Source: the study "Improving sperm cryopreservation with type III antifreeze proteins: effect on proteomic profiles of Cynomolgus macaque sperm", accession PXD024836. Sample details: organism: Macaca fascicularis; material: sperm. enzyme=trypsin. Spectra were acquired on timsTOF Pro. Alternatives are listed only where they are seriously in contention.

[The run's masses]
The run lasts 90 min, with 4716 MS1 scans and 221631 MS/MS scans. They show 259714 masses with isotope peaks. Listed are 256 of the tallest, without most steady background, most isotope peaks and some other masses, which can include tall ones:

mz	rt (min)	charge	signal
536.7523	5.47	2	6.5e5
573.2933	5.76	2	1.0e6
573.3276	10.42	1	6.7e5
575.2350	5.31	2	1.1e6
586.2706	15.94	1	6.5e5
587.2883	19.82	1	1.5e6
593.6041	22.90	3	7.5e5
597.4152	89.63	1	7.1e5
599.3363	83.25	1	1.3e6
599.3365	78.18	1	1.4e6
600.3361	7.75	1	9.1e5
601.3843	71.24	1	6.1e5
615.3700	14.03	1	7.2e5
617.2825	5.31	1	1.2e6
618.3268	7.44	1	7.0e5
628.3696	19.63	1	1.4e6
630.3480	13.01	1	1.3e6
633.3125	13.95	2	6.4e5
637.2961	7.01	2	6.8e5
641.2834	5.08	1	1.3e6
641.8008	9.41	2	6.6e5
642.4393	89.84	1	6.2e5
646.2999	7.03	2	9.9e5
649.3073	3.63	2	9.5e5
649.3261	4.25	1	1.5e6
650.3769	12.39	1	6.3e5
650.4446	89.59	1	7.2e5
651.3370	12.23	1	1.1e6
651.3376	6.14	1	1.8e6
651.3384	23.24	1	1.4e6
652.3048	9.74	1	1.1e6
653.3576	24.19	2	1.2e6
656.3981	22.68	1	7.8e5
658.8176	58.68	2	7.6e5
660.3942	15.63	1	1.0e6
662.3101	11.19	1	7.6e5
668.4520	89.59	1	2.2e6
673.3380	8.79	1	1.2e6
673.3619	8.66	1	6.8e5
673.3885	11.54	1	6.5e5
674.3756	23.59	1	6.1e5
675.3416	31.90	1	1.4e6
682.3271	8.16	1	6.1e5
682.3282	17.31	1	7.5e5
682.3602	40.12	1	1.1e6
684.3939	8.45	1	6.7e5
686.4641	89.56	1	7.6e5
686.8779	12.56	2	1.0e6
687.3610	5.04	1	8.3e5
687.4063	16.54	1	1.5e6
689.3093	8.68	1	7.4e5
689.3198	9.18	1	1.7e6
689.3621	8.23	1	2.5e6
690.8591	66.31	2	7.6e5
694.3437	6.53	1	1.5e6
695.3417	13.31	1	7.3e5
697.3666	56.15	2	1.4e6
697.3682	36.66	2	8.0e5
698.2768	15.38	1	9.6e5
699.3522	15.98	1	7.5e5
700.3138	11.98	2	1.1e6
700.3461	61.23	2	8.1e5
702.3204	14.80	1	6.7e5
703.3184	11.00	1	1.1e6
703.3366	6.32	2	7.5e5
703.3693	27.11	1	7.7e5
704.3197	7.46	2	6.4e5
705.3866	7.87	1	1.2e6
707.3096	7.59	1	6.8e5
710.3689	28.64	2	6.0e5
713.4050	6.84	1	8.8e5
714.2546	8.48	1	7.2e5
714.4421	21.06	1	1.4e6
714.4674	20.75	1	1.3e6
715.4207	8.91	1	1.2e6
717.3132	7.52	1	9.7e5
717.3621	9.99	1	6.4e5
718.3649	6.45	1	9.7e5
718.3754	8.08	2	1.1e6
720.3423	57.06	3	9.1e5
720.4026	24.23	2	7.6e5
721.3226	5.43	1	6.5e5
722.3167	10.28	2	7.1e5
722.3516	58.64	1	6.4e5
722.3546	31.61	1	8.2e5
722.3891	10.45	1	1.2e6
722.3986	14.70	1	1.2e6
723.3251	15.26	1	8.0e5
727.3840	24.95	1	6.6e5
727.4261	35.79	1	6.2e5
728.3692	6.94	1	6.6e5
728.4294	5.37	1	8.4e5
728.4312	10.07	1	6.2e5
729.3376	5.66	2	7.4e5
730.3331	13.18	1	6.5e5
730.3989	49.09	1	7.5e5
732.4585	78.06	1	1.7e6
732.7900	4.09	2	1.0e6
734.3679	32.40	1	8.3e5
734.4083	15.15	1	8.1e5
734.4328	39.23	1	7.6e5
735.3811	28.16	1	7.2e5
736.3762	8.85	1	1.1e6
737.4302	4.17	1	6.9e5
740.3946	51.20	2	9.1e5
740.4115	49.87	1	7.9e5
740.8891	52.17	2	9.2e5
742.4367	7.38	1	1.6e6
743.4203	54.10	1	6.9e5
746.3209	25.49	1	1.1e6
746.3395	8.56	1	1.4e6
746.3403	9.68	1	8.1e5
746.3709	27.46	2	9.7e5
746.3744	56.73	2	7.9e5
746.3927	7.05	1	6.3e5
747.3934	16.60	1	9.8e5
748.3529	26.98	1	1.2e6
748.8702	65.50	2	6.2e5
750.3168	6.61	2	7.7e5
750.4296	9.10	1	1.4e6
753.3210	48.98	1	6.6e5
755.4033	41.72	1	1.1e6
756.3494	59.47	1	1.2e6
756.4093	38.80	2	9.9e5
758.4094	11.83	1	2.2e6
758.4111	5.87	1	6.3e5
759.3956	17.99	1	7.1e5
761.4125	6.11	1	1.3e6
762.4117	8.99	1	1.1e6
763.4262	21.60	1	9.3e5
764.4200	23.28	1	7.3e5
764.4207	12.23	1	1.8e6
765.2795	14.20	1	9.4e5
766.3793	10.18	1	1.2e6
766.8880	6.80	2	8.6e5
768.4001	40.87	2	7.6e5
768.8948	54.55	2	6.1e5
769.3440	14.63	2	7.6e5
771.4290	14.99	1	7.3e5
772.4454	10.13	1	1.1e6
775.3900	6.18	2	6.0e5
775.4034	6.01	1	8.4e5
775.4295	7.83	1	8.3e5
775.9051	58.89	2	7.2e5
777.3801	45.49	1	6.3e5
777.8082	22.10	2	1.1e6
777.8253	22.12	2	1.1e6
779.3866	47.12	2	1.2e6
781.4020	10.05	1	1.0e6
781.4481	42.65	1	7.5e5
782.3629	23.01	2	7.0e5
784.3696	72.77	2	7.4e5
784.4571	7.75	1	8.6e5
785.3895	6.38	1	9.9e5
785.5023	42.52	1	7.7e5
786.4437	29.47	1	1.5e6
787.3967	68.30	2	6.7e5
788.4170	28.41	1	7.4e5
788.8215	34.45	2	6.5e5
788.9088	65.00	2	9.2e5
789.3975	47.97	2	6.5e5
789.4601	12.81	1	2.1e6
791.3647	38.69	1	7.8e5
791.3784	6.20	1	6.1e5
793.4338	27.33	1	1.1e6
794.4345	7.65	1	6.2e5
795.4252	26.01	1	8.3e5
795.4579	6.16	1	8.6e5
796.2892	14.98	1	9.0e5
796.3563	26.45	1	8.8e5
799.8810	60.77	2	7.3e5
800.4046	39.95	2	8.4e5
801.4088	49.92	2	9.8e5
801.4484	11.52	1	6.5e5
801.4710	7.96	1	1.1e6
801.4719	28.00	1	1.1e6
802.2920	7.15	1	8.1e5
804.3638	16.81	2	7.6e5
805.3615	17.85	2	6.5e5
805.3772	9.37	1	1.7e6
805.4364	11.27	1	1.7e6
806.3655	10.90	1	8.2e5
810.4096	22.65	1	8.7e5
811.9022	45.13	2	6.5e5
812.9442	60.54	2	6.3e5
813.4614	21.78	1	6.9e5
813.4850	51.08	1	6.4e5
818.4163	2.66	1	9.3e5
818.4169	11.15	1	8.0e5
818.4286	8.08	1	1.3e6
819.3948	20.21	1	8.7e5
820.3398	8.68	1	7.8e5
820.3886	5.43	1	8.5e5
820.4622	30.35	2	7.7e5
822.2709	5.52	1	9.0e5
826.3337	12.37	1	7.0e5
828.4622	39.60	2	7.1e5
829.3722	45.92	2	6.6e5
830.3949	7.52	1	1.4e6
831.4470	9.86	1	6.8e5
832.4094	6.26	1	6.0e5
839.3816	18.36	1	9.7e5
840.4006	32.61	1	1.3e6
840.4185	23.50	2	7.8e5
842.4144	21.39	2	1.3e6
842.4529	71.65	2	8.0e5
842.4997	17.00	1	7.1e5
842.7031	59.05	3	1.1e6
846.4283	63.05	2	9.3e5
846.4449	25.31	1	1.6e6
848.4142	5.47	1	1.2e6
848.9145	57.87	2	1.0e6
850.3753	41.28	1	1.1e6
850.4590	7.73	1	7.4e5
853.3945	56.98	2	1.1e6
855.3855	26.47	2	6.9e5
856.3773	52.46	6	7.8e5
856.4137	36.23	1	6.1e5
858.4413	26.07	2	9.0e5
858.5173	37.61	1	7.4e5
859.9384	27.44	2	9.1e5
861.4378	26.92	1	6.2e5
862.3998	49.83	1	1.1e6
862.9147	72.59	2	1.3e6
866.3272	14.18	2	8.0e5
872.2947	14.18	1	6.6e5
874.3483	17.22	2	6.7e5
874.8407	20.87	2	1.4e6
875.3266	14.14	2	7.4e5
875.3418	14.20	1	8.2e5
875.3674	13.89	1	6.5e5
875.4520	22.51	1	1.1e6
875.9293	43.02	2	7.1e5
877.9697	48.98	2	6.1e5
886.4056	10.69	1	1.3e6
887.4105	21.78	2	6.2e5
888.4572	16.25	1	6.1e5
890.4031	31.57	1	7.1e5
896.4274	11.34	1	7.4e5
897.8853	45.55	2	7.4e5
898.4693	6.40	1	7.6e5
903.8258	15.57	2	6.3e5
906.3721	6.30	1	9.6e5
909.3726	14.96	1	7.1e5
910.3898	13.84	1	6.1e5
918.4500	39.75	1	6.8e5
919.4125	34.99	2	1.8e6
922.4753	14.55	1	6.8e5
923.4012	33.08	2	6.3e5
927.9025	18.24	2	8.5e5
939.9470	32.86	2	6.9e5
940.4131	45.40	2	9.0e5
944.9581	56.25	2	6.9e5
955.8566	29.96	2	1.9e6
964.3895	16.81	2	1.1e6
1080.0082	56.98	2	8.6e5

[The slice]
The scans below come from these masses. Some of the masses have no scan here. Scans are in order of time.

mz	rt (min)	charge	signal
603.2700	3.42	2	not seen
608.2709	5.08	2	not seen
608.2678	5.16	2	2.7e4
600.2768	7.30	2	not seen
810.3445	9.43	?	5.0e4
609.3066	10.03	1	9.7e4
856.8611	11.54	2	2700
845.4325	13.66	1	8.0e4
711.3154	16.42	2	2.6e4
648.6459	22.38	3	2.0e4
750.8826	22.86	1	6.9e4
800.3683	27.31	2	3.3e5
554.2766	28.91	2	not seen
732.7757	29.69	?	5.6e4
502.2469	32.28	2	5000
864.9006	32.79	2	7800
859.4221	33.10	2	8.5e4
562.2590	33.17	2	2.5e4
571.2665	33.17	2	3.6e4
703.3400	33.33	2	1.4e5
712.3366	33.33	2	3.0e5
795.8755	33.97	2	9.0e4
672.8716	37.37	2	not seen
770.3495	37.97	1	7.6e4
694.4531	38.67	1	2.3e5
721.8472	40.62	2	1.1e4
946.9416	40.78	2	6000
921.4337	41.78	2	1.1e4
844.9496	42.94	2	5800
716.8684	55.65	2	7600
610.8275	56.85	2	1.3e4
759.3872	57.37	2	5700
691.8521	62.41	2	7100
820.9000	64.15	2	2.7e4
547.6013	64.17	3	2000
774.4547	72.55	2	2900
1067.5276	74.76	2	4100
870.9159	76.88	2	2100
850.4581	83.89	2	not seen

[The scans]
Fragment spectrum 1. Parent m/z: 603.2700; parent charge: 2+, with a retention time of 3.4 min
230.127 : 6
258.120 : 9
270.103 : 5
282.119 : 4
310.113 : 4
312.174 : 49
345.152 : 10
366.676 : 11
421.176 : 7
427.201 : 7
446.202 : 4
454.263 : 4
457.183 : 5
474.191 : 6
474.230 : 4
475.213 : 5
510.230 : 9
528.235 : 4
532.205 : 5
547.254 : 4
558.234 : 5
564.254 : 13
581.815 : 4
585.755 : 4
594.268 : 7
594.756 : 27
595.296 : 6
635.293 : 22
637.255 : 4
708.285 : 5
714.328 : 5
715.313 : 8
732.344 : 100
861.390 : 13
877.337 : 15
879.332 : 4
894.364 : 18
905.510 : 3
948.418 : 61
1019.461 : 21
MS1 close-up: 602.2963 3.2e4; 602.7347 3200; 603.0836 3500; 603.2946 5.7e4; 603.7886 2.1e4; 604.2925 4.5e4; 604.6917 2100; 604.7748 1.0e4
Peak assignments:
| m/z | ion |
|---|---|
| 230.127 | a2 |
| 258.120 | b2 |
| 312.174 | y2 |
| 345.152 | b3 |
| 366.676 | y6 2+ |
| 421.176 | internal-PAHD |
| 427.201 | y3 |
| 474.191 | b4 |
| 510.230 | y9 2+ |
| 558.234 | internal-PAHDH |
| 564.254 | y4 |
| 594.268 | parent-H2O 2+ |
| 594.756 | parent-NH3 2+ |
| 635.293 | y5 |
| 714.328 | y6-H2O |
| 715.313 | y6-NH3 |
| 732.344 | y6 |
| 861.390 | y7 |
| 894.364 | b8 |
| 948.418 | y8 |
| 1019.461 | y9 |
Top candidate: WASEPAHDHR
Match probability: 0.99
Not ruled out: n/a

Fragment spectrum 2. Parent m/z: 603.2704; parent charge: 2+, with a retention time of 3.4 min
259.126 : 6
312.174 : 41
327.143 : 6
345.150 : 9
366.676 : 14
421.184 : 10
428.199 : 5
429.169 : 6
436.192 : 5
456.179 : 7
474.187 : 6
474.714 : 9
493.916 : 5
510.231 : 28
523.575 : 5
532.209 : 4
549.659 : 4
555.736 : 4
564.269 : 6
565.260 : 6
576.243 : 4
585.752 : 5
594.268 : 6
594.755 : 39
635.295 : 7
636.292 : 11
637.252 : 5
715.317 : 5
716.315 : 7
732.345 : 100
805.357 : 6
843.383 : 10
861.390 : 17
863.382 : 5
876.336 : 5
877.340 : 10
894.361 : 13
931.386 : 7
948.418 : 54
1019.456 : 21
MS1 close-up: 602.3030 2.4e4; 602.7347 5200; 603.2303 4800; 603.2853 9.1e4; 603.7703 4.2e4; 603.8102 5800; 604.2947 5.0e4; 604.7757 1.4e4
The same precursor as scan 1 and at about the same time. Recurring here: scan 1's y2, y5, y6, y6 2+, y7, y8, y9 and y9 2+.
Peak assignments:
| m/z | ion |
|---|---|
| 312.174 | y2 |
| 327.143 | b3-H2O |
| 345.150 | b3 |
| 366.676 | y6 2+ |
| 456.179 | b4-H2O |
| 474.187 | b4 |
| 474.714 | y8 2+ |
| 510.231 | y9 2+ |
| 594.268 | parent-H2O 2+ |
| 594.755 | parent-NH3 2+ |
| 635.295 | y5 |
| 715.317 | y6-NH3 |
| 732.345 | y6 |
| 843.383 | y7-H2O |
| 861.390 | y7 |
| 894.361 | b8 |
| 931.386 | y8-NH3 |
| 948.418 | y8 |
| 1019.456 | y9 |
Top candidate: WASEPAHDHR
Match probability: 0.99
Not ruled out: n/a

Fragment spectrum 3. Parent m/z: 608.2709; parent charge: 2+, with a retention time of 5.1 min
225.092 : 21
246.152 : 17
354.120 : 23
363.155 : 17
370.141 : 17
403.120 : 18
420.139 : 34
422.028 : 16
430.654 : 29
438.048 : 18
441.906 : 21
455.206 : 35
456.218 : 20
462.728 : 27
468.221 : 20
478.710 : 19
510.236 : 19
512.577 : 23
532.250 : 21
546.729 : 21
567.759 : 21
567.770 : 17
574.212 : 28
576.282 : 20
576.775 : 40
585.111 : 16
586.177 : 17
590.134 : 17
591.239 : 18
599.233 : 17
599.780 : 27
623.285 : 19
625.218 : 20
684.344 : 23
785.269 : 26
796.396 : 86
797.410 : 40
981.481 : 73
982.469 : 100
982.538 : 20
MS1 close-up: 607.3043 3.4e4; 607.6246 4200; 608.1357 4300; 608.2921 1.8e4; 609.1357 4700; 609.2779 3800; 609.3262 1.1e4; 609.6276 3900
Peak assignments:
| m/z | ion |
|---|---|
| 246.152 | y2 |
| 403.120 | b4-NH3 |
| 462.728 | y8 2+ |
| 576.282 | parent-CH4SO 2+ |
| 796.396 | y7 |
| 981.481 | y9 |
Top candidate: SM(+15.99)GQGQEVHAR
Match probability: 0.45
Not ruled out: n/a

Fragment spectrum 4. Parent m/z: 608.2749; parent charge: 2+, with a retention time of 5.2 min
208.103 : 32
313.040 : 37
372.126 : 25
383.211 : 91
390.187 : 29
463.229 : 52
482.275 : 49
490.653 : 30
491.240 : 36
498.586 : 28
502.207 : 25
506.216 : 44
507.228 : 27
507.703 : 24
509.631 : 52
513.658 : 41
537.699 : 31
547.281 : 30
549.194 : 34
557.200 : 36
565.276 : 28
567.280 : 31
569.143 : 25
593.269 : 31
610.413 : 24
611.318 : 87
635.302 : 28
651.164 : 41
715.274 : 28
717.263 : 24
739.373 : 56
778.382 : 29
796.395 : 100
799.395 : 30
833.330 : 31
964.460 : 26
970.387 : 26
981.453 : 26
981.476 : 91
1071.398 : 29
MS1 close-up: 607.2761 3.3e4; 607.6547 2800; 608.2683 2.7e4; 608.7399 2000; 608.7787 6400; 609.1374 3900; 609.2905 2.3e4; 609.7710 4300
Peak assignments:
| m/z | ion |
|---|---|
| 383.211 | y3 |
| 390.187 | y7-NH3 2+ |
| 482.275 | y4 |
| 491.240 | y9 2+ |
| 611.318 | y5 |
| 739.373 | y6 |
| 778.382 | y7-H2O |
| 796.395 | y7 |
| 833.330 | b8 |
| 964.460 | y9-NH3 |
| 970.387 | b9 |
| 981.476 | y9 |
Top candidate: SM(+15.99)GQGQEVHAR
Match probability: 0.99
Not ruled out: n/a

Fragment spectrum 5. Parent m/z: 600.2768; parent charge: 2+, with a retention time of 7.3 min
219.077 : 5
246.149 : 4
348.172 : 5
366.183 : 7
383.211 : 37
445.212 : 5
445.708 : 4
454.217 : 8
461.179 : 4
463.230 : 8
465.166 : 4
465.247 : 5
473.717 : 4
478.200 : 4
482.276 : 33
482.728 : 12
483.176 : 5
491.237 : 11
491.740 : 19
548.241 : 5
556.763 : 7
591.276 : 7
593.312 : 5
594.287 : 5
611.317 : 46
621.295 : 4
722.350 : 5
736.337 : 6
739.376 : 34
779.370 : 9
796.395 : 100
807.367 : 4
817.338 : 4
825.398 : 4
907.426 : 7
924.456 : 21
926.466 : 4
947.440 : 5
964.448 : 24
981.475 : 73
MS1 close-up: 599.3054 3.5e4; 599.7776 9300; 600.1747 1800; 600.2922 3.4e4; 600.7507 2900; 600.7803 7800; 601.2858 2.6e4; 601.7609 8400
Against scan 4, this peptide measures about 16.00 Da lighter. Shared peaks include that scan's y3, y4, y5, y6, y7, y9 and y9 2+. Moved by the same mass: scan 4's b8 to 817.338.
Peak assignments:
| m/z | ion |
|---|---|
| 219.077 | b2 |
| 246.149 | y2 |
| 366.183 | y3-NH3 |
| 383.211 | y3 |
| 454.217 | y8-NH3 2+ |
| 461.179 | b5 |
| 465.247 | y4-NH3 |
| 482.276 | y4 |
| 482.728 | y9-NH3 2+ |
| 491.237 | y9 2+ |
| 548.241 | y10-NH3 2+ |
| 556.763 | y10 2+ |
| 591.276 | parent-H2O 2+ |
| 593.312 | y5-H2O |
| 594.287 | y5-NH3 |
| 611.317 | y5 |
| 722.350 | y6-NH3 |
| 739.376 | y6 |
| 779.370 | y7-NH3 |
| 796.395 | y7 |
| 817.338 | b8 |
| 907.426 | y8-NH3 |
| 924.456 | y8 |
| 964.448 | y9-NH3 |
| 981.475 | y9 |
Top candidate: SMGQGQEVHAR
Match probability: 0.99
Not ruled out: n/a

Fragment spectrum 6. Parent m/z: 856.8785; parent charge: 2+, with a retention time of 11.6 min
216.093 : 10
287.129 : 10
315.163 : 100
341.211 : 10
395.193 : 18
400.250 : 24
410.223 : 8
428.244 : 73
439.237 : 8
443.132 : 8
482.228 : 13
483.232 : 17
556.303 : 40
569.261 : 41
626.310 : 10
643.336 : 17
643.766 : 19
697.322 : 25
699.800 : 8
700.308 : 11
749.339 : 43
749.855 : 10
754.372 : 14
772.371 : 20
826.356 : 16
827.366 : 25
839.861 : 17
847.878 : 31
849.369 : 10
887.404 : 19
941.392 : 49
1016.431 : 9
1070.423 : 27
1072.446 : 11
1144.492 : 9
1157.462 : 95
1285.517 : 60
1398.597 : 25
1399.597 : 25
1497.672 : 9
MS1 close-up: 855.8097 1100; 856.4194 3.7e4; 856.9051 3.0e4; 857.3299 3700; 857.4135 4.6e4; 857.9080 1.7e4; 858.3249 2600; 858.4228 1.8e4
Peak assignments:
| m/z | ion |
|---|---|
| 216.093 | b2 |
| 315.163 | b3 |
| 395.193 | y3 |
| 400.250 | a4 |
| 428.244 | b4 |
| 482.228 | y4 |
| 556.303 | b5 |
| 569.261 | y5 |
| 626.310 | b6-NH3 |
| 643.336 | b6 |
| 697.322 | y6 |
| 699.800 | y12 2+ |
| 749.339 | y13 2+ |
| 754.372 | b7-H2O |
| 772.371 | b7 |
| 826.356 | y7 |
| 847.878 | parent-H2O 2+ |
| 887.404 | b8 |
| 941.392 | y8 |
| 1016.431 | b9 |
| 1070.423 | y9 |
| 1144.492 | b10 |
| 1157.462 | y10 |
| 1285.517 | y11 |
| 1398.597 | y12 |
| 1399.597 | y12 isotope |
| 1497.672 | y13 |
Top candidate: SQVLQSEDEQSSYGR
Match probability: 0.99
Not ruled out: n/a

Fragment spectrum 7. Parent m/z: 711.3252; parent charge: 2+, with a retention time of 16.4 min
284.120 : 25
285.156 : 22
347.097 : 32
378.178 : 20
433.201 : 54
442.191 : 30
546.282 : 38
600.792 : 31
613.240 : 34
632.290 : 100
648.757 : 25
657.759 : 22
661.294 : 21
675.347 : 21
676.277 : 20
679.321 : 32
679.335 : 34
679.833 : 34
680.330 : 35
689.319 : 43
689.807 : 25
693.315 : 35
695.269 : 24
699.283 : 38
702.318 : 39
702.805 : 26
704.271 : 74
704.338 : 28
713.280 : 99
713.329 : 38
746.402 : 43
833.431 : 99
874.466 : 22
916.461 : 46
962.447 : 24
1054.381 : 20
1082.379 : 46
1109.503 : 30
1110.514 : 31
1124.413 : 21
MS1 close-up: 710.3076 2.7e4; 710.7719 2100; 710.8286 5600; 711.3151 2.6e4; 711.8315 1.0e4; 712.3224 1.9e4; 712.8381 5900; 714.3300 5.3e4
Peak assignments:
| m/z | ion |
|---|---|
| 284.120 | internal-T(-18.01)AE |
| 433.201 | y3 |
| 442.191 | b5 |
| 546.282 | y4 |
| 632.290 | y11 2+ |
| 702.318 | parent-H2O 2+ |
| 702.805 | parent-NH3 2+ |
| 746.402 | y6 |
| 833.431 | y7 |
| 916.461 | y8-CH4SO |
| 962.447 | y8-H2O |
| 1109.503 | y9 |
| 1110.514 | y9 isotope |
Top candidate: TGT(-18.01)AEM(+15.99)SSILEER
Match probability: 0.65
Not ruled out: T(-18.01)GTAEM(+15.99)SSILEER, 0.25
The site of the modification is ambiguous.

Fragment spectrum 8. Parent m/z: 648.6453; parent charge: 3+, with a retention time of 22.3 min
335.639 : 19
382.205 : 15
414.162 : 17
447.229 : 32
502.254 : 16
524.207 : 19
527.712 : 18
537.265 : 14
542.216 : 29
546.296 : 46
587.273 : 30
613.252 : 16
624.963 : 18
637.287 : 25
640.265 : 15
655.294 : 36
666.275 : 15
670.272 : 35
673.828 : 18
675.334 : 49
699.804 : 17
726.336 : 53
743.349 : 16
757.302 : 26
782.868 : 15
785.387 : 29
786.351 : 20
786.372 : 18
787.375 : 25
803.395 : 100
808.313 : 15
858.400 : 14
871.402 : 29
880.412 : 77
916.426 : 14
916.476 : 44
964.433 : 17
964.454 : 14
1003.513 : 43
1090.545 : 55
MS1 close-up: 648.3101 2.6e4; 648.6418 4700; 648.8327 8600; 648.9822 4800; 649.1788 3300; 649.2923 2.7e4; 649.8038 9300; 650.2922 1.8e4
Peak assignments:
| m/z | ion |
|---|---|
| 382.205 | b5-H2O |
| 447.229 | y3 |
| 502.254 | y8 2+ |
| 537.265 | y9-NH3 2+ |
| 546.296 | y4 |
| 587.273 | y17 3+ |
| 624.963 | y18 3+ |
| 637.287 | b8-H2O |
| 655.294 | b8 |
| 673.828 | y12 2+ |
| 675.334 | y5 |
| 726.336 | b9 |
| 785.387 | y6-H2O |
| 786.372 | y6-NH3 |
| 803.395 | y6 |
| 871.402 | y17-H2O 2+ |
| 880.412 | y17 2+ |
| 916.476 | y7 |
| 1003.513 | y8 |
| 1090.545 | y9 |
Top candidate: AIGSAS(-18.01)EGAQSSLQEVYHK
Match probability: 0.35
Not ruled out: AIGSASE(-18.01)GAQSSLQEVYHK, 0.30; AIGS(-18.01)ASEGAQSSLQEVYHK, 0.20
The site of the modification is ambiguous.

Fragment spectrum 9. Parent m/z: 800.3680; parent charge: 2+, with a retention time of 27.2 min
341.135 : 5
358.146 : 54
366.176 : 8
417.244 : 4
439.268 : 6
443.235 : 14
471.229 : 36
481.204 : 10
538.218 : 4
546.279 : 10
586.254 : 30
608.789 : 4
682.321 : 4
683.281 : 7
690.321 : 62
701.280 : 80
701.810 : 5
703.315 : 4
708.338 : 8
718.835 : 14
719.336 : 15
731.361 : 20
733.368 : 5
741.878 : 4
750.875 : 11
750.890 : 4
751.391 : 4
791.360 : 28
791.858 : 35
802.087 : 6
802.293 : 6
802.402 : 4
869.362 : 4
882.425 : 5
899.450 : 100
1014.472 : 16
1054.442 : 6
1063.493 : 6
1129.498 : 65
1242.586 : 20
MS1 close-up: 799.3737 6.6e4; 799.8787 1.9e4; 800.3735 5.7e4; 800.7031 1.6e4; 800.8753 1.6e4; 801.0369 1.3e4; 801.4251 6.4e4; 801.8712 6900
Peak assignments:
| m/z | ion |
|---|---|
| 443.235 | a4 |
| 471.229 | b4 |
| 586.254 | b5 |
| 701.280 | b6 |
| 791.360 | parent-H2O 2+ |
| 791.858 | parent-NH3 2+ |
| 882.425 | y8-NH3 |
| 899.450 | y8 |
| 1014.472 | y9 |
| 1129.498 | y10 |
Top candidate: HIGYDDSAKGFDFK
Match probability: 0.60
Not ruled out: n/a

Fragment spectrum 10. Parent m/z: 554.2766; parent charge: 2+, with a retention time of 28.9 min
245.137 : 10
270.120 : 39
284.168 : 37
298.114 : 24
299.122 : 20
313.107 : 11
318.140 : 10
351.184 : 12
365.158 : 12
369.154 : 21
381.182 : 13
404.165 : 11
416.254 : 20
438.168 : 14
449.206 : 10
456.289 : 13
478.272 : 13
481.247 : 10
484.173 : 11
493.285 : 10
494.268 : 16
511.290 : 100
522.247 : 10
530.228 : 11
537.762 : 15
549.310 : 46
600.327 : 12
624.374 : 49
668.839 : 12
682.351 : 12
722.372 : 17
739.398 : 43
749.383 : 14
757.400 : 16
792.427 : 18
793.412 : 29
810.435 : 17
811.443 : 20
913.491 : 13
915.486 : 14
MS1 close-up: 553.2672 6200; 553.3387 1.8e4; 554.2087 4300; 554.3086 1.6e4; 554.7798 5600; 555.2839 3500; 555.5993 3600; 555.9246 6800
Peak assignments:
| m/z | ion |
|---|---|
| 270.120 | a2 |
| 284.168 | y2 |
| 298.114 | b2 |
| 369.154 | b3 |
| 381.182 | y3-NH3 |
| 478.272 | internal-ILNH |
| 484.173 | b4 |
| 494.268 | y4-NH3 |
| 511.290 | y4 |
| 624.374 | y5 |
| 722.372 | y6-NH3 |
| 739.398 | y6 |
| 792.427 | y7-H2O |
| 793.412 | y7-NH3 |
| 810.435 | y7 |
Top candidate: (-18.01)-EWADILNHK
Match probability: 0.75
Not ruled out: n/a

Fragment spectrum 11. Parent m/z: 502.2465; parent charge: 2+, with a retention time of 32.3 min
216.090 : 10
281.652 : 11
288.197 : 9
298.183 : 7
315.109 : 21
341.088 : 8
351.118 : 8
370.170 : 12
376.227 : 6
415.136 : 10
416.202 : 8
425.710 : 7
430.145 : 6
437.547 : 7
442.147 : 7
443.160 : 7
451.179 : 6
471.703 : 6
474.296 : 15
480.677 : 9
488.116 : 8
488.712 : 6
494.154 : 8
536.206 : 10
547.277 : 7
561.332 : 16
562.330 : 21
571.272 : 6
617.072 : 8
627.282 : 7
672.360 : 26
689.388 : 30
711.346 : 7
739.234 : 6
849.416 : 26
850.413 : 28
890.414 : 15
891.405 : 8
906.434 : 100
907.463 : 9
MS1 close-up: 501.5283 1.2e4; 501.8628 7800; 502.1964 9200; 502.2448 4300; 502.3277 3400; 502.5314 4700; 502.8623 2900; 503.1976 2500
Peak assignments:
| m/z | ion |
|---|---|
| 315.109 | b3 |
| 416.202 | y7-H2O 2+ |
| 443.160 | b4 |
| 474.296 | y4 |
| 561.332 | y5 |
| 672.360 | y6-NH3 |
| 689.388 | y6 |
| 849.416 | y7 |
| 850.413 | y7 isotope |
| 906.434 | y8 |
Top candidate: PGC(+57.02)QSVISR
Match probability: 0.99
Not ruled out: n/a

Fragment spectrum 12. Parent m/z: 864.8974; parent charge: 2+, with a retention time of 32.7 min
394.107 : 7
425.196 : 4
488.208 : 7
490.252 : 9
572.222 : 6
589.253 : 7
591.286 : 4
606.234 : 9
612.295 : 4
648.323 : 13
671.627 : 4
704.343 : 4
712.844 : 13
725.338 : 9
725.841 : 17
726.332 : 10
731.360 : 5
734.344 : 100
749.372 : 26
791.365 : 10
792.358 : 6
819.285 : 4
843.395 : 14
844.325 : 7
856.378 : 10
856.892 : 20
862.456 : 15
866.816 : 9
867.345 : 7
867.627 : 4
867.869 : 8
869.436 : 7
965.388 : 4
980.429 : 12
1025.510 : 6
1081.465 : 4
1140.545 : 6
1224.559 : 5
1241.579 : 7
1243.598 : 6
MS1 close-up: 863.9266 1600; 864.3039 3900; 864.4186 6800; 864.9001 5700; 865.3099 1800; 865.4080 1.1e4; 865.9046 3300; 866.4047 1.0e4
Peak assignments:
| m/z | ion |
|---|---|
| 488.208 | b4 |
| 490.252 | y4 |
| 572.222 | b5-NH3 |
| 589.253 | b5 |
| 606.234 | internal-PETDY |
| 612.295 | y11-H2O 2+ |
| 648.323 | y6 |
| 725.338 | y13-H2O 2+ |
| 725.841 | y13-NH3 2+ |
| 731.360 | y7-H2O |
| 734.344 | y13 2+ |
| 749.372 | y7 |
| 791.365 | y14 2+ |
| 856.378 | parent-NH3 2+ |
| 862.456 | y8 |
| 867.345 | b7 |
| 980.429 | b8 |
| 1025.510 | y9 |
| 1081.465 | b9 |
| 1140.545 | y10 |
| 1224.559 | y11-NH3 |
| 1241.579 | y11 |
Top candidate: FNPETDYLTGTDGK(+43.01)K
Match probability: 0.85
Not ruled out: n/a

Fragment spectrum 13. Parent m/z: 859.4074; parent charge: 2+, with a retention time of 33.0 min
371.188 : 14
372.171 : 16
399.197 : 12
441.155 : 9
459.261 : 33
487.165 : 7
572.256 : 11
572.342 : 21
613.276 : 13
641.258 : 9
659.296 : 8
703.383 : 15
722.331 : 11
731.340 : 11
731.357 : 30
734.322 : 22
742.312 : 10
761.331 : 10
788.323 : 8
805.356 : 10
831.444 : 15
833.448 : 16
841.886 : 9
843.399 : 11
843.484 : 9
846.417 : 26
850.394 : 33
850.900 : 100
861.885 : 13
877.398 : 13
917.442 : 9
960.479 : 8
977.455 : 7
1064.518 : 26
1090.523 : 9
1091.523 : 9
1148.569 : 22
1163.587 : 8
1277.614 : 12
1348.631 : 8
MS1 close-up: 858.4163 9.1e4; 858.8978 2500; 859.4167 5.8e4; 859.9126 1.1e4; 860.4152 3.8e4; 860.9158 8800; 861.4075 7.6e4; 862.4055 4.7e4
Peak assignments:
| m/z | ion |
|---|---|
| 371.188 | b3 |
| 734.322 | y6 |
| 850.394 | parent-H2O 2+ |
| 850.900 | parent-NH3 2+ |
| 977.455 | y8 |
| 1090.523 | y9 |
| 1091.523 | y9 isotope |
Top candidate: QEIQELDKDDESLR
Match probability: 0.50
Not ruled out: n/a

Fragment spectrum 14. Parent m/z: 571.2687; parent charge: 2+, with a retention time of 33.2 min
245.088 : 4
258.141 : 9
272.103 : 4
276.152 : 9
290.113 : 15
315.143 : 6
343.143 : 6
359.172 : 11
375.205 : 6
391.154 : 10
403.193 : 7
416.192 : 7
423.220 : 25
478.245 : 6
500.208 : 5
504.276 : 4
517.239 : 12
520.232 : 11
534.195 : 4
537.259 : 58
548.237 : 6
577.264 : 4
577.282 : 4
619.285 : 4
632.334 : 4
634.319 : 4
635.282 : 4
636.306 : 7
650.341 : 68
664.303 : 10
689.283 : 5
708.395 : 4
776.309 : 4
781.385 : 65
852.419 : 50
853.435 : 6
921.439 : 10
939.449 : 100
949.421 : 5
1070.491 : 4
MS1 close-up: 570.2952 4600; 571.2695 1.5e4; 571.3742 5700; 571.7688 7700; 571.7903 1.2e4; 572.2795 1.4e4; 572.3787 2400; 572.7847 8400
Peak assignments:
| m/z | ion |
|---|---|
| 258.141 | y2-H2O |
| 272.103 | b3-H2O |
| 276.152 | y2 |
| 290.113 | b3 |
| 343.143 | b4-H2O |
| 359.172 | internal-MIN |
| 391.154 | internal-NFE |
| 403.193 | internal-SAMI |
| 423.220 | y3 |
| 520.232 | y4-NH3 |
| 537.259 | y4 |
| 632.334 | y5-H2O |
| 650.341 | y5 |
| 781.385 | y6 |
| 852.419 | y7 |
| 921.439 | y8-H2O |
| 939.449 | y8 |
| 1070.491 | y9 |
Top candidate: AMSAMINFEK
Match probability: 0.99
Not ruled out: n/a

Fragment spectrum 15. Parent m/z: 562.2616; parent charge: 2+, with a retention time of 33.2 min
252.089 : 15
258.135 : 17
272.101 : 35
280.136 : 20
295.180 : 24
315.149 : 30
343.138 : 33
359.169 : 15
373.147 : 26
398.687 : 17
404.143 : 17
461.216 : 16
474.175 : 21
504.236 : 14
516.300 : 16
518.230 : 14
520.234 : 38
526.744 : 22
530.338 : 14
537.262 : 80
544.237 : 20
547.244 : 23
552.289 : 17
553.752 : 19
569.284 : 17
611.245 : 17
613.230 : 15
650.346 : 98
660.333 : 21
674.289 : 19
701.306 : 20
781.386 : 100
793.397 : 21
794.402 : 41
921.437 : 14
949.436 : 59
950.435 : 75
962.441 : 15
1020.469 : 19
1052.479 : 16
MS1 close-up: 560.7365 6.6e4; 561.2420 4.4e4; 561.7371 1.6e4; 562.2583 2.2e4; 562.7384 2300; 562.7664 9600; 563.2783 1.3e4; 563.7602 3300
Relative to scan 14, the neutral mass is about 18.01 Da lighter. Shared peaks include that scan's y4, y5 and y6. Moved by the same mass: scan 14's b3 to 272.101, y8 to 921.437, y9 to 1052.479.
Peak assignments:
| m/z | ion |
|---|---|
| 272.101 | b3 |
| 343.138 | b4 |
| 359.169 | internal-MIN |
| 461.216 | y8 2+ |
| 474.175 | b5 |
| 504.236 | internal-INFE |
| 518.230 | y9-NH3 2+ |
| 520.234 | y4-NH3 |
| 526.744 | y9 2+ |
| 537.262 | y4 |
| 553.752 | parent-NH3 2+ |
| 650.346 | y5 |
| 701.306 | b7 |
| 781.386 | y6 |
| 921.437 | y8 |
| 1052.479 | y9 |
Top candidate: AMS(-18.01)AMINFEK
Match probability: 0.80
Not ruled out: n/a

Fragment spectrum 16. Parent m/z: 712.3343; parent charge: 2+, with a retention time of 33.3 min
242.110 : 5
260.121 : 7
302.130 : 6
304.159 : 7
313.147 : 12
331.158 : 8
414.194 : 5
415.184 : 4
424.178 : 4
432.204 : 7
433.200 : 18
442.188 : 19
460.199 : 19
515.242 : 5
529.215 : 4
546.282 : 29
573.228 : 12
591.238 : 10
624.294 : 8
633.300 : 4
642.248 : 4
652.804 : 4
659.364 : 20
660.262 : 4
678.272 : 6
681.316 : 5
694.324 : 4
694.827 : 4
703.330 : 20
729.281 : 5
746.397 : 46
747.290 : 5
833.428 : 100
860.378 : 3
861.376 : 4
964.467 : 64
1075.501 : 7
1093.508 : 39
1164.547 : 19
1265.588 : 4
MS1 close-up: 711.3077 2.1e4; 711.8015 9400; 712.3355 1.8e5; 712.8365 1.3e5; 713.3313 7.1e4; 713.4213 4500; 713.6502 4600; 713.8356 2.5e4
Peak assignments:
| m/z | ion |
|---|---|
| 242.110 | b3-H2O |
| 260.121 | b3 |
| 302.130 | internal-TAE |
| 304.159 | y2 |
| 313.147 | b4-H2O |
| 331.158 | b4 |
| 432.204 | a5 |
| 433.200 | y3 |
| 442.188 | b5-H2O |
| 460.199 | b5 |
| 546.282 | y4 |
| 573.228 | b6-H2O |
| 591.238 | b6 |
| 624.294 | y11-H2O 2+ |
| 633.300 | y11 2+ |
| 652.804 | y12-H2O 2+ |
| 659.364 | y5 |
| 660.262 | b7-H2O |
| 678.272 | b7 |
| 703.330 | parent-H2O 2+ |
| 746.397 | y6 |
| 747.290 | b8-H2O |
| 833.428 | y7 |
| 860.378 | b9-H2O |
| 861.376 | b9-H2O isotope |
| 964.467 | y8 |
| 1075.501 | y9-H2O |
| 1093.508 | y9 |
| 1164.547 | y10 |
| 1265.588 | y11 |
Top candidate: TGTAEMSSILEER
Match probability: 0.99
Not ruled out: n/a

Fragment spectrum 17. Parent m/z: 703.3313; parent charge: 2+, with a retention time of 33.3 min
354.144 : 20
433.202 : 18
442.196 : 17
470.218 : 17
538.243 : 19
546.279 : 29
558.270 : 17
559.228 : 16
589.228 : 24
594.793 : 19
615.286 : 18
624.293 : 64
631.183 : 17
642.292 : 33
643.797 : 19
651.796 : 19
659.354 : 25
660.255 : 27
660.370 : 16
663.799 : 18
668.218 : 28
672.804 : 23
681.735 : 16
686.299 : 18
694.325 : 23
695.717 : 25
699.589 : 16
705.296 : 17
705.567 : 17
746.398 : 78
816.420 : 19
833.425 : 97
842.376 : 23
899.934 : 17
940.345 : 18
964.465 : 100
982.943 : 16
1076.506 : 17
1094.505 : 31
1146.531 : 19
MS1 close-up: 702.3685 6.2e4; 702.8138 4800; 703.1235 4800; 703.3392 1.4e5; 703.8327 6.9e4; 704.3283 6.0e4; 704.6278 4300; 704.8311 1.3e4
Relative to scan 16, the neutral mass is about 18.01 Da lighter. The peaks in common include that scan's y3, y4, y5, y6, y7 and y8. Moved by the same mass, divided by the ion's charge: that scan's b5 to 442.196, b7 to 660.255, y10 to 1146.531, y11 2+ to 624.293.
Peak assignments:
| m/z | ion |
|---|---|
| 433.202 | y3 |
| 442.196 | b5 |
| 538.243 | y9 2+ |
| 546.279 | y4 |
| 615.286 | y11-H2O 2+ |
| 624.293 | y11 2+ |
| 643.797 | y12-H2O 2+ |
| 659.354 | y5 |
| 660.255 | b7 |
| 694.325 | parent-H2O 2+ |
| 746.398 | y6 |
| 833.425 | y7 |
| 842.376 | b9-H2O |
| 964.465 | y8 |
| 1146.531 | y10 |
Top candidate: TGTAE(-18.01)MSSILEER
Match probability: 0.75
Not ruled out: TGT(-18.01)AEMSSILEER, 0.10
The site of the modification is ambiguous.

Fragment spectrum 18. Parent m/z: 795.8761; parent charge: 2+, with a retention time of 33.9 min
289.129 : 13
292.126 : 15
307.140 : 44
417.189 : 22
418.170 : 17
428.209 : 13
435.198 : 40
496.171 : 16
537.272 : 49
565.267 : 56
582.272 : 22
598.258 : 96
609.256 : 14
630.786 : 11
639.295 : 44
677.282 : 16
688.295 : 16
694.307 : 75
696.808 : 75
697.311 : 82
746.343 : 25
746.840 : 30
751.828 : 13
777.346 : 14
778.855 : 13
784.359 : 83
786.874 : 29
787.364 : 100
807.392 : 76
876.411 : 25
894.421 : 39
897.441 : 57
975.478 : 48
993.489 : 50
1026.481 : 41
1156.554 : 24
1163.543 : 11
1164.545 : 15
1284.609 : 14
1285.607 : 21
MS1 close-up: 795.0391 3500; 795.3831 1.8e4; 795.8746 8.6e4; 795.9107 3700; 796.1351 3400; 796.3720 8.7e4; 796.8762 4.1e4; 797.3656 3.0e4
Peak assignments:
| m/z | ion |
|---|---|
| 289.129 | y2-H2O |
| 292.126 | internal-YQ |
| 307.140 | y2 |
| 417.189 | y3-H2O |
| 418.170 | y3-NH3 |
| 428.209 | b4 |
| 435.198 | y3 |
| 496.171 | internal-DNHE |
| 537.272 | a5 |
| 565.267 | b5 |
| 582.272 | y9 2+ |
| 598.258 | y4 |
| 630.786 | y10-NH3 2+ |
| 639.295 | y10 2+ |
| 677.282 | b6-NH3 |
| 688.295 | y11-NH3 2+ |
| 694.307 | b6 |
| 696.808 | y11 2+ |
| 697.311 | y11 2+ isotope |
| 746.343 | y12 2+ |
| 746.840 | y12 2+ isotope |
| 784.359 | y6 |
| 786.874 | parent-H2O 2+ |
| 787.364 | parent-NH3 2+ |
| 807.392 | b7 |
| 876.411 | b8-H2O |
| 894.421 | b8 |
| 897.441 | y7 |
| 975.478 | b9-H2O |
| 993.489 | b9 |
| 1026.481 | y8 |
| 1156.554 | b10 |
| 1163.543 | y9 |
| 1164.545 | y9 isotope |
| 1284.609 | b11 |
| 1285.607 | b11 isotope |
Top candidate: VVDNHEISVYQC(+57.02)K
Match probability: 0.99
Not ruled out: n/a

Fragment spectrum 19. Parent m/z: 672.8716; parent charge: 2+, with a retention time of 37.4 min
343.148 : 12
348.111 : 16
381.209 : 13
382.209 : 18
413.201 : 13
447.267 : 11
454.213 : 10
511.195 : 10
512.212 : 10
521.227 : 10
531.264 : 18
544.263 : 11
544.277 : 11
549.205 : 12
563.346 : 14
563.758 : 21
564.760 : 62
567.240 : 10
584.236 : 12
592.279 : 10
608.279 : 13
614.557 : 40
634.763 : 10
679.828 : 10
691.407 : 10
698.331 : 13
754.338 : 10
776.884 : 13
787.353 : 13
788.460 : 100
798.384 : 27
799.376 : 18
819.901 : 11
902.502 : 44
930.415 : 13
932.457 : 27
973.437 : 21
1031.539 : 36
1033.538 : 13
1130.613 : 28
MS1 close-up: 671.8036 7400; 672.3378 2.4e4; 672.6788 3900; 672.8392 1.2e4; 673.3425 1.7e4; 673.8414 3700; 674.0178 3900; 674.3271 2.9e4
Peak assignments:
| m/z | ion |
|---|---|
| 563.346 | y5 |
| 691.407 | y6 |
| 788.460 | y7 |
| 902.502 | y8 |
| 1031.539 | y9 |
| 1130.613 | y10 |
Top candidate: TIVENPQGVFIK
Match probability: 0.99
Not ruled out: n/a

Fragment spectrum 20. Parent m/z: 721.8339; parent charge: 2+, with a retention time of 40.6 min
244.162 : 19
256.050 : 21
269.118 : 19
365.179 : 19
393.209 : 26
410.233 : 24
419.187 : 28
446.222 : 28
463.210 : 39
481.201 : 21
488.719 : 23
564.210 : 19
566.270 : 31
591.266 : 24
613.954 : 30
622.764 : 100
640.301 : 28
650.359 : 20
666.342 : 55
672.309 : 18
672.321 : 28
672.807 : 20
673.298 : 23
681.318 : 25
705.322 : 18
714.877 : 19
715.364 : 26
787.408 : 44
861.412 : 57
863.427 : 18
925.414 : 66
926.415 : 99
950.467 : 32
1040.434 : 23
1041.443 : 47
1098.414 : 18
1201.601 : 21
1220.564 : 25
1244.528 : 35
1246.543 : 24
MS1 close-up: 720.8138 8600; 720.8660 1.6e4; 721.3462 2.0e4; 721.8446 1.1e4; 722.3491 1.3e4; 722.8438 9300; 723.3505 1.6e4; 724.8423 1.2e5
Peak assignments:
| m/z | ion |
|---|---|
| 393.209 | y3-CH4SO |
| 419.187 | internal-VGFD |
| 463.210 | y7 2+ |
| 566.270 | b10-H2O 2+ |
| 622.764 | y10 2+ |
| 640.301 | y11-CH4SO 2+ |
| 672.309 | y11 2+ |
| 672.807 | y11 2+ isotope |
| 673.298 | y5-H2O |
| 861.412 | y7-CH4SO |
| 925.414 | y7 |
| 1040.434 | y8 |
| 1244.528 | y10 |
Top candidate: VVGFDPHFSYM(+15.99)K
Match probability: 0.70
Not ruled out: n/a

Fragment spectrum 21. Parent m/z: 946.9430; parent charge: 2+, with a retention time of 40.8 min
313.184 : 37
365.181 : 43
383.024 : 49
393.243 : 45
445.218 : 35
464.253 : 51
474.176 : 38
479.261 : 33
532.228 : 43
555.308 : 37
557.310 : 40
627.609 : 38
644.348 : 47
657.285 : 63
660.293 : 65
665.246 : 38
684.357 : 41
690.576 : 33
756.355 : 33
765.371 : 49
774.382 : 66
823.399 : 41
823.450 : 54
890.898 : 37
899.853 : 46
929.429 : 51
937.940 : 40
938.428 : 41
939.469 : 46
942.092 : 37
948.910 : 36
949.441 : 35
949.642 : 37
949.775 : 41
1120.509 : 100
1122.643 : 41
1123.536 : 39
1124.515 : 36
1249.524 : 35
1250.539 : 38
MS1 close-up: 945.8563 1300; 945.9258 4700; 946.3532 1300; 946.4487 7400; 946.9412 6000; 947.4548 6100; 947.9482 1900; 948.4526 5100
Peak assignments:
| m/z | ion |
|---|---|
| 313.184 | internal-GALA |
| 365.181 | y3 |
| 464.253 | y4 |
| 557.310 | b6 |
| 644.348 | b7 |
| 660.293 | y13-NH3 2+ |
| 765.371 | y7 |
| 937.940 | parent-H2O 2+ |
| 938.428 | parent-NH3 2+ |
| 1120.509 | y11 |
Top candidate: IGALAMSEPNSGSDVVSMK
Match probability: 0.65
Not ruled out: n/a

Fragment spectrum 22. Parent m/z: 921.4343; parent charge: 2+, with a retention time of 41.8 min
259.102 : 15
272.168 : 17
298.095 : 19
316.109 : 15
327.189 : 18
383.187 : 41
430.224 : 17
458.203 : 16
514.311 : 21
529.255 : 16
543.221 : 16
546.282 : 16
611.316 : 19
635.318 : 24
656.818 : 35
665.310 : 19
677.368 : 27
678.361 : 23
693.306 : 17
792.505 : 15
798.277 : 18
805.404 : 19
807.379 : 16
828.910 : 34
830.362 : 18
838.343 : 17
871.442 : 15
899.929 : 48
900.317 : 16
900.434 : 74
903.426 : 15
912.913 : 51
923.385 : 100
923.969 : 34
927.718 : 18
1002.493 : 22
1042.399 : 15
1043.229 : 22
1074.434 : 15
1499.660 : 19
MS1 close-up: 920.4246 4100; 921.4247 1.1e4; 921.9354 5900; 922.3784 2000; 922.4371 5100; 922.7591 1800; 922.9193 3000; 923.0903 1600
Peak assignments:
| m/z | ion |
|---|---|
| 272.168 | y2 |
| 383.187 | b4-H2O |
| 514.311 | y4 |
| 656.818 | y10 2+ |
| 665.310 | a6 |
| 677.368 | y5 |
| 693.306 | b6 |
| 912.913 | parent-NH3 2+ |
| 1002.493 | y8 |
| 1499.660 | b12 |
Top candidate: ADLTEYFSTHYK(+43.01)APR
Match probability: 0.80
Not ruled out: n/a

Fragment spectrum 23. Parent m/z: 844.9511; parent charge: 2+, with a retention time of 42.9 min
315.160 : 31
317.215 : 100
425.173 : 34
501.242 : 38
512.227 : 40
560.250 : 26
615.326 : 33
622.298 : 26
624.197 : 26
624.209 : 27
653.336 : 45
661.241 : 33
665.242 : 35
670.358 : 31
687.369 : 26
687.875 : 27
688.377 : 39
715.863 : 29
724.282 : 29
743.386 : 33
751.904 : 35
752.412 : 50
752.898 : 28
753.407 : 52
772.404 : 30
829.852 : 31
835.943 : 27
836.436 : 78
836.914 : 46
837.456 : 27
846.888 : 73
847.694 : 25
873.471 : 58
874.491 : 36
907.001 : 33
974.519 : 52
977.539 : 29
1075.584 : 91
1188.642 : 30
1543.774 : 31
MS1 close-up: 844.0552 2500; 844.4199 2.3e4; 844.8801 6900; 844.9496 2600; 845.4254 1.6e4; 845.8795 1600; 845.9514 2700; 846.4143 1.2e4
Peak assignments:
| m/z | ion |
|---|---|
| 317.215 | y3 |
| 501.242 | b4 |
| 687.875 | y11 2+ |
| 688.377 | y11 2+ isotope |
| 743.386 | y12-NH3 2+ |
| 751.904 | y12 2+ |
| 752.412 | y12 2+ isotope |
| 835.943 | parent-H2O 2+ |
| 836.436 | parent-NH3 2+ |
| 1075.584 | y9 |
Top candidate: SVQWITRPEFQGLK
Match probability: 0.90
Not ruled out: n/a

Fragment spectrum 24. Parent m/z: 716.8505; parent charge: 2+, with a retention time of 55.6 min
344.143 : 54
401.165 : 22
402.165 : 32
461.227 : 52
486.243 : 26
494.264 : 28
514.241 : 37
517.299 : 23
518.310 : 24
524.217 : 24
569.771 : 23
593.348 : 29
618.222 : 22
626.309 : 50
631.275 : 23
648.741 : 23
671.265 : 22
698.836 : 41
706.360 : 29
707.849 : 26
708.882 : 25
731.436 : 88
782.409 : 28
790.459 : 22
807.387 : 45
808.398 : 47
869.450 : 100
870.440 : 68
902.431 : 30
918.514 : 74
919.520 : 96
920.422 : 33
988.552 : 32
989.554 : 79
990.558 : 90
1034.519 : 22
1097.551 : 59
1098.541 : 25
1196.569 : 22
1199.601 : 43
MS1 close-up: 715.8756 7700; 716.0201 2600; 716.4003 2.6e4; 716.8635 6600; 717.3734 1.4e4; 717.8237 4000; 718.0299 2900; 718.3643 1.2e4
Peak assignments:
| m/z | ion |
|---|---|
| 626.309 | y5 |
| 707.849 | parent-H2O 2+ |
| 782.409 | y6 |
| 807.387 | b7 |
| 869.450 | y7 |
| 1097.551 | y9 |
Top candidate: AYTDLSRPYSLF
Match probability: 0.70
Not ruled out: n/a

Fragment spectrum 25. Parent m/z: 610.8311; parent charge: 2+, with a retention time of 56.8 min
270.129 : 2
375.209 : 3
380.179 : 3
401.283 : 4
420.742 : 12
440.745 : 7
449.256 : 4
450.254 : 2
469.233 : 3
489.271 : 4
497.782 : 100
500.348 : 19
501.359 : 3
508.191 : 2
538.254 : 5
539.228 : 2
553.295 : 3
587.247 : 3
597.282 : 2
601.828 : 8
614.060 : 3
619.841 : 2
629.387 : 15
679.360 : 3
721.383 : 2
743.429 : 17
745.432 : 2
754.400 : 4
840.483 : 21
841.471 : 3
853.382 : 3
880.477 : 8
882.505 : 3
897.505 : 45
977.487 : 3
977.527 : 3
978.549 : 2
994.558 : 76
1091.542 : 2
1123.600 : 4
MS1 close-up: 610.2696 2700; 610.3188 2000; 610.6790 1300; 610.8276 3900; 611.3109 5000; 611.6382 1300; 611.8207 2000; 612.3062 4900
Peak assignments:
| m/z | ion |
|---|---|
| 401.283 | y3 |
| 420.742 | y7 2+ |
| 440.745 | y8-NH3 2+ |
| 449.256 | y8 2+ |
| 489.271 | y9-NH3 2+ |
| 497.782 | y9 2+ |
| 500.348 | y4 |
| 553.295 | y10-H2O 2+ |
| 601.828 | parent-H2O 2+ |
| 629.387 | y5 |
| 743.429 | y6 |
| 840.483 | y7 |
| 880.477 | y8-NH3 |
| 897.505 | y8 |
| 977.527 | y9-NH3 |
| 994.558 | y9 |
| 1123.600 | y10 |
Top candidate: PEPGPNEVLLR
Match probability: 0.99
Not ruled out: n/a

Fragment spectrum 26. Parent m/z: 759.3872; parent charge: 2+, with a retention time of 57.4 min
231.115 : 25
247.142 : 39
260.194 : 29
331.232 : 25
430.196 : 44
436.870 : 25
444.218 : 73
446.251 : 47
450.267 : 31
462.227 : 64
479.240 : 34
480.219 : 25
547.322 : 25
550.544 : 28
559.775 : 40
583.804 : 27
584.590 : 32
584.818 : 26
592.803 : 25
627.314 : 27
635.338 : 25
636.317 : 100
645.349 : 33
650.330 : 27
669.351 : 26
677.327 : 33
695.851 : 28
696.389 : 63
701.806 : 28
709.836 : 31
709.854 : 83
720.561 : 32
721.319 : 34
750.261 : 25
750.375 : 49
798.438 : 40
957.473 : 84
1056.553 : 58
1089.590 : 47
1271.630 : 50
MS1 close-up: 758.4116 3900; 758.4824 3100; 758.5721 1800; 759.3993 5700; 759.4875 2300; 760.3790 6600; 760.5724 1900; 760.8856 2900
Peak assignments:
| m/z | ion |
|---|---|
| 247.142 | b2 |
| 260.194 | y2 |
| 331.232 | y3 |
| 444.218 | b4-H2O |
| 462.227 | b4 |
| 479.240 | y8 2+ |
| 480.219 | b8 2+ |
| 592.803 | y10 2+ |
| 627.314 | y11-H2O 2+ |
| 636.317 | y11 2+ |
| 677.327 | b12-H2O 2+ |
| 709.854 | y12 2+ |
| 750.375 | parent-H2O 2+ |
| 957.473 | y8 |
| 1271.630 | y11 |
Top candidate: VFSQVC(+57.02)THLDALK
Match probability: 0.99
Not ruled out: n/a

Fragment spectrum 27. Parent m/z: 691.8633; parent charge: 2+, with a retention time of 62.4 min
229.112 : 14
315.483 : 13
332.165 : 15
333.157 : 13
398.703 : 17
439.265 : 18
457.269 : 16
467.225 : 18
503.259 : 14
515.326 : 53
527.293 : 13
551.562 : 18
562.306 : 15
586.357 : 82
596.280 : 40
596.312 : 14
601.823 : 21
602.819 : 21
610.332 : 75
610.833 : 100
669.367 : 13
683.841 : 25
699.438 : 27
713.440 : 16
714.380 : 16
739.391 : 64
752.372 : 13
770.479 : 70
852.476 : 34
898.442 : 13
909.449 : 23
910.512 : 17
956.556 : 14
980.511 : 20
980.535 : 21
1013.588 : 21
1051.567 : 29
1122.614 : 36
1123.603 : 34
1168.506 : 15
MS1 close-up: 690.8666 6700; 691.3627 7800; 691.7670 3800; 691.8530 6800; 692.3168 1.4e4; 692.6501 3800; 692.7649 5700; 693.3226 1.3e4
Peak assignments:
| m/z | ion |
|---|---|
| 503.259 | b9-NH3 2+ |
| 601.823 | y10-NH3 2+ |
| 610.332 | y10 2+ |
| 610.833 | y10 2+ isotope |
| 739.391 | y5 |
| 852.476 | y6 |
| 909.449 | b8 |
| 980.535 | y7 |
| 1051.567 | y8 |
| 1122.614 | y9 |
Top candidate: YPAAQLQHLWR
Match probability: 0.99
Not ruled out: n/a

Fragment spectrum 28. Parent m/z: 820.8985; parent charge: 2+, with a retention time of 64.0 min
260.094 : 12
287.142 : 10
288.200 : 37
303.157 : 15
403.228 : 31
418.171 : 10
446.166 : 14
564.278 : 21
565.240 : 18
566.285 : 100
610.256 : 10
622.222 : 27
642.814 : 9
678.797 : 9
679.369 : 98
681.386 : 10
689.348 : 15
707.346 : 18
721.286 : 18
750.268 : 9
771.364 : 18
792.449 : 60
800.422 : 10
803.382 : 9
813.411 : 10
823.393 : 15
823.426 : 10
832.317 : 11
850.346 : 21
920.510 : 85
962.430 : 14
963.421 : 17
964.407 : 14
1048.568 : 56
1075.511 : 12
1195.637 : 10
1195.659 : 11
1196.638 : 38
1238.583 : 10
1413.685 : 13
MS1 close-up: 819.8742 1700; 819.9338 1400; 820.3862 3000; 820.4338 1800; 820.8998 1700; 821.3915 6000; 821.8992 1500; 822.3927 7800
Peak assignments:
| m/z | ion |
|---|---|
| 288.200 | y2 |
| 403.228 | y3 |
| 418.171 | a4 |
| 446.166 | b4 |
| 566.285 | y4 |
| 679.369 | y5 |
| 721.286 | b6 |
| 771.364 | y12 2+ |
| 792.449 | y6 |
| 832.317 | b7-NH3 |
| 920.510 | y7 |
| 962.430 | b8 |
| 1048.568 | y8 |
| 1075.511 | b9 |
| 1195.637 | y9 |
| 1238.583 | b10 |
Top candidate: VEGC(+57.02)FQQLLYDIR
Match probability: 0.99
Not ruled out: n/a

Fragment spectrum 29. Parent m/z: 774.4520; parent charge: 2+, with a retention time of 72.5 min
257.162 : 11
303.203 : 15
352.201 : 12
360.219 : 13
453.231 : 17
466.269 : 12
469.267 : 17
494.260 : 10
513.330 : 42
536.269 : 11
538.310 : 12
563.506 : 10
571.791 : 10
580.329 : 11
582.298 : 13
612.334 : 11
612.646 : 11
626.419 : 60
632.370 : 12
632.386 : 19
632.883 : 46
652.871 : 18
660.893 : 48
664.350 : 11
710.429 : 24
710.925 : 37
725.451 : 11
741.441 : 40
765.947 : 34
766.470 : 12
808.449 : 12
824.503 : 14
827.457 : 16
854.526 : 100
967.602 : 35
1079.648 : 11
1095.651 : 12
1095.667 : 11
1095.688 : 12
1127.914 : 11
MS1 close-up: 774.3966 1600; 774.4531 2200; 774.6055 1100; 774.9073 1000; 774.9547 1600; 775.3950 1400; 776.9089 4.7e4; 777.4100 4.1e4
Peak assignments:
| m/z | ion |
|---|---|
| 303.203 | y3 |
| 513.330 | y5 |
| 626.419 | y6 |
| 632.386 | y12 2+ |
| 660.893 | y13 2+ |
| 710.429 | y14 2+ |
| 710.925 | y14 2+ isotope |
| 741.441 | y7 |
| 765.947 | parent-NH3 2+ |
| 854.526 | y8 |
| 967.602 | y9 |
| 1095.667 | y10 |
Top candidate: AGVGPAQLLDLPLGVK
Match probability: 0.99
Not ruled out: n/a

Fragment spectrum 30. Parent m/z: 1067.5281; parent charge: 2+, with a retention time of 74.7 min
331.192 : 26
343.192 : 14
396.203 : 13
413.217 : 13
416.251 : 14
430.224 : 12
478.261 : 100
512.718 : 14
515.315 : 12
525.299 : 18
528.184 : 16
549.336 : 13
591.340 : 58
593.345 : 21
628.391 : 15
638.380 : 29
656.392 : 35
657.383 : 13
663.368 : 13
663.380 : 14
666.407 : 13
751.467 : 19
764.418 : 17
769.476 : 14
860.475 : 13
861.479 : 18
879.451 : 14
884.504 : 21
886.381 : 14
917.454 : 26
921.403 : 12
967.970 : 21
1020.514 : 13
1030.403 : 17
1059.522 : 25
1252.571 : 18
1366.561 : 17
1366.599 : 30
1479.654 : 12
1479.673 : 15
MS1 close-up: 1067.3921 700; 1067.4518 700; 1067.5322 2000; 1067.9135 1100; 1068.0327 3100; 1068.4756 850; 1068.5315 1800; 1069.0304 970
Peak assignments:
| m/z | ion |
|---|---|
| 331.192 | y3 |
| 343.192 | internal-LTQ |
| 430.224 | b4 |
| 478.261 | y4 |
| 525.299 | b5-H2O |
| 591.340 | y5 |
| 638.380 | b6-H2O |
| 656.392 | b6 |
| 751.467 | b7-H2O |
| 769.476 | b7 |
| 860.475 | y8 |
| 884.504 | b8 |
| 1020.514 | y9 |
Top candidate: SLTQLLLDDDC(+57.02)PTAIFPSK
Match probability: 0.99
Not ruled out: n/a

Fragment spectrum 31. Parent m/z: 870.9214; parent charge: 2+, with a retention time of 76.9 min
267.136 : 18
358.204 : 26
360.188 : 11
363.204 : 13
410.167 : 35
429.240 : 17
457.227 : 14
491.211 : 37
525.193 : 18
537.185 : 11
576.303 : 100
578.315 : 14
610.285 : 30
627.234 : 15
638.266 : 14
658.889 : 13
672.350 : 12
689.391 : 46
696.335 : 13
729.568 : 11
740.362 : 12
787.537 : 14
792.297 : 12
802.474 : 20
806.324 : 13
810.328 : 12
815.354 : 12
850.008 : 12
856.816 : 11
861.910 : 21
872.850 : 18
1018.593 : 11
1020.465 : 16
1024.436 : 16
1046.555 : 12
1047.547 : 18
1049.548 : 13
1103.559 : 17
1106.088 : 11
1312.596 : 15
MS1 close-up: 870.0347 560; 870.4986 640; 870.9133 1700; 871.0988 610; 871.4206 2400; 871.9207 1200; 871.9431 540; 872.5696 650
Peak assignments:
| m/z | ion |
|---|---|
| 358.204 | y3 |
| 410.167 | b3 |
| 429.240 | y4 |
| 491.211 | internal-FDDL |
| 525.193 | b4 |
| 576.303 | y5 |
| 610.285 | a5 |
| 638.266 | b5 |
| 689.391 | y6 |
| 802.474 | y7 |
| 810.328 | b7 |
| 861.910 | parent-H2O 2+ |
| 1046.555 | y9 |
| 1103.559 | y10 |
| 1312.596 | b11 |
Top candidate: FFDDLGDELLFAKPN
Match probability: 0.99
Not ruled out: n/a

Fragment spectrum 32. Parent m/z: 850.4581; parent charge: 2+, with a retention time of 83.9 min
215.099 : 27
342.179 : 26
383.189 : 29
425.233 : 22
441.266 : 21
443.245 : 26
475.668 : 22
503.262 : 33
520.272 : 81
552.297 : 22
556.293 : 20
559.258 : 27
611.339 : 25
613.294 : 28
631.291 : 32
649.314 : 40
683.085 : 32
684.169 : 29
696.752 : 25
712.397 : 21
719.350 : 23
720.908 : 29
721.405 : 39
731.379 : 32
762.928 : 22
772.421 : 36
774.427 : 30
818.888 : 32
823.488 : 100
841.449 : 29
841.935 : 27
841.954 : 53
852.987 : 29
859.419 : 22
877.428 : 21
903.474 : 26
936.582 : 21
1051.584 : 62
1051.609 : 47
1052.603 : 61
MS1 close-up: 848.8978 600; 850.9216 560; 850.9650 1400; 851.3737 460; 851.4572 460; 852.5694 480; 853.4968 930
Peak assignments:
| m/z | ion |
|---|---|
| 441.266 | internal-DIIV |
| 520.272 | b5 |
| 611.339 | y5 |
| 649.314 | b6 |
| 712.397 | y12-NH3 2+ |
| 720.908 | y12 2+ |
| 721.405 | y12 2+ isotope |
| 762.928 | y13-NH3 2+ |
| 823.488 | y7 |
| 841.449 | parent-H2O 2+ |
| 841.954 | parent-NH3 2+ |
| 859.419 | b8-H2O |
| 877.428 | b8 |
| 936.582 | y8 |
| 1051.609 | y9 |
Top candidate: SATFLEDIIVDLVHK
Match probability: 0.35
Not ruled out: n/a

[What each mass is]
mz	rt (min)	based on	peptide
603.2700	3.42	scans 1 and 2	WASEPAHDHR
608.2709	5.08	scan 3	SM(+15.99)GQGQEVHAR (only a guess)
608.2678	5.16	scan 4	SM(+15.99)GQGQEVHAR
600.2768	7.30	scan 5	SMGQGQEVHAR
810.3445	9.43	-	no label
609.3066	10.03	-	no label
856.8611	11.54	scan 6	SQVLQSEDEQSSYGR
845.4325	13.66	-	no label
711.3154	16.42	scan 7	TGT(-18.01)AEM(+15.99)SSILEER (site uncertain)
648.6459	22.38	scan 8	AIGSAS(-18.01)EGAQSSLQEVYHK (site uncertain)
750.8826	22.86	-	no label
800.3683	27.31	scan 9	HIGYDDSAKGFDFK (uncertain)
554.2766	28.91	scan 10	(-18.01)-EWADILNHK (uncertain)
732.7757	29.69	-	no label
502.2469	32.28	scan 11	PGC(+57.02)QSVISR
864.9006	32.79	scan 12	FNPETDYLTGTDGK(+43.01)K
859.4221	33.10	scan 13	QEIQELDKDDESLR (uncertain)
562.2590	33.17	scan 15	AMS(-18.01)AMINFEK (uncertain)
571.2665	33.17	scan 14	AMSAMINFEK
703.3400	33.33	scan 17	TGTAE(-18.01)MSSILEER (site uncertain)
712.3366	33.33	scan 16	TGTAEMSSILEER
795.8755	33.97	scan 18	VVDNHEISVYQC(+57.02)K
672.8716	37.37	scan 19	TIVENPQGVFIK
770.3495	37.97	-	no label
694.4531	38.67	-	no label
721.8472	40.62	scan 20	VVGFDPHFSYM(+15.99)K (uncertain)
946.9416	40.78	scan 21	IGALAMSEPNSGSDVVSMK (uncertain)
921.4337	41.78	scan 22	ADLTEYFSTHYK(+43.01)APR (uncertain)
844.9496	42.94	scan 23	SVQWITRPEFQGLK
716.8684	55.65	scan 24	AYTDLSRPYSLF (uncertain)
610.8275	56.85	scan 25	PEPGPNEVLLR
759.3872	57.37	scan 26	VFSQVC(+57.02)THLDALK
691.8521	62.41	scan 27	YPAAQLQHLWR
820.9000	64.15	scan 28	VEGC(+57.02)FQQLLYDIR
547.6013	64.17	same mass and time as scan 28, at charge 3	VEGC(+57.02)FQQLLYDIR
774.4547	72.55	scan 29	AGVGPAQLLDLPLGVK
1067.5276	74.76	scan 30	SLTQLLLDDDC(+57.02)PTAIFPSK
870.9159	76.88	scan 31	FFDDLGDELLFAKPN
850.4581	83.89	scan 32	SATFLEDIIVDLVHK (only a guess)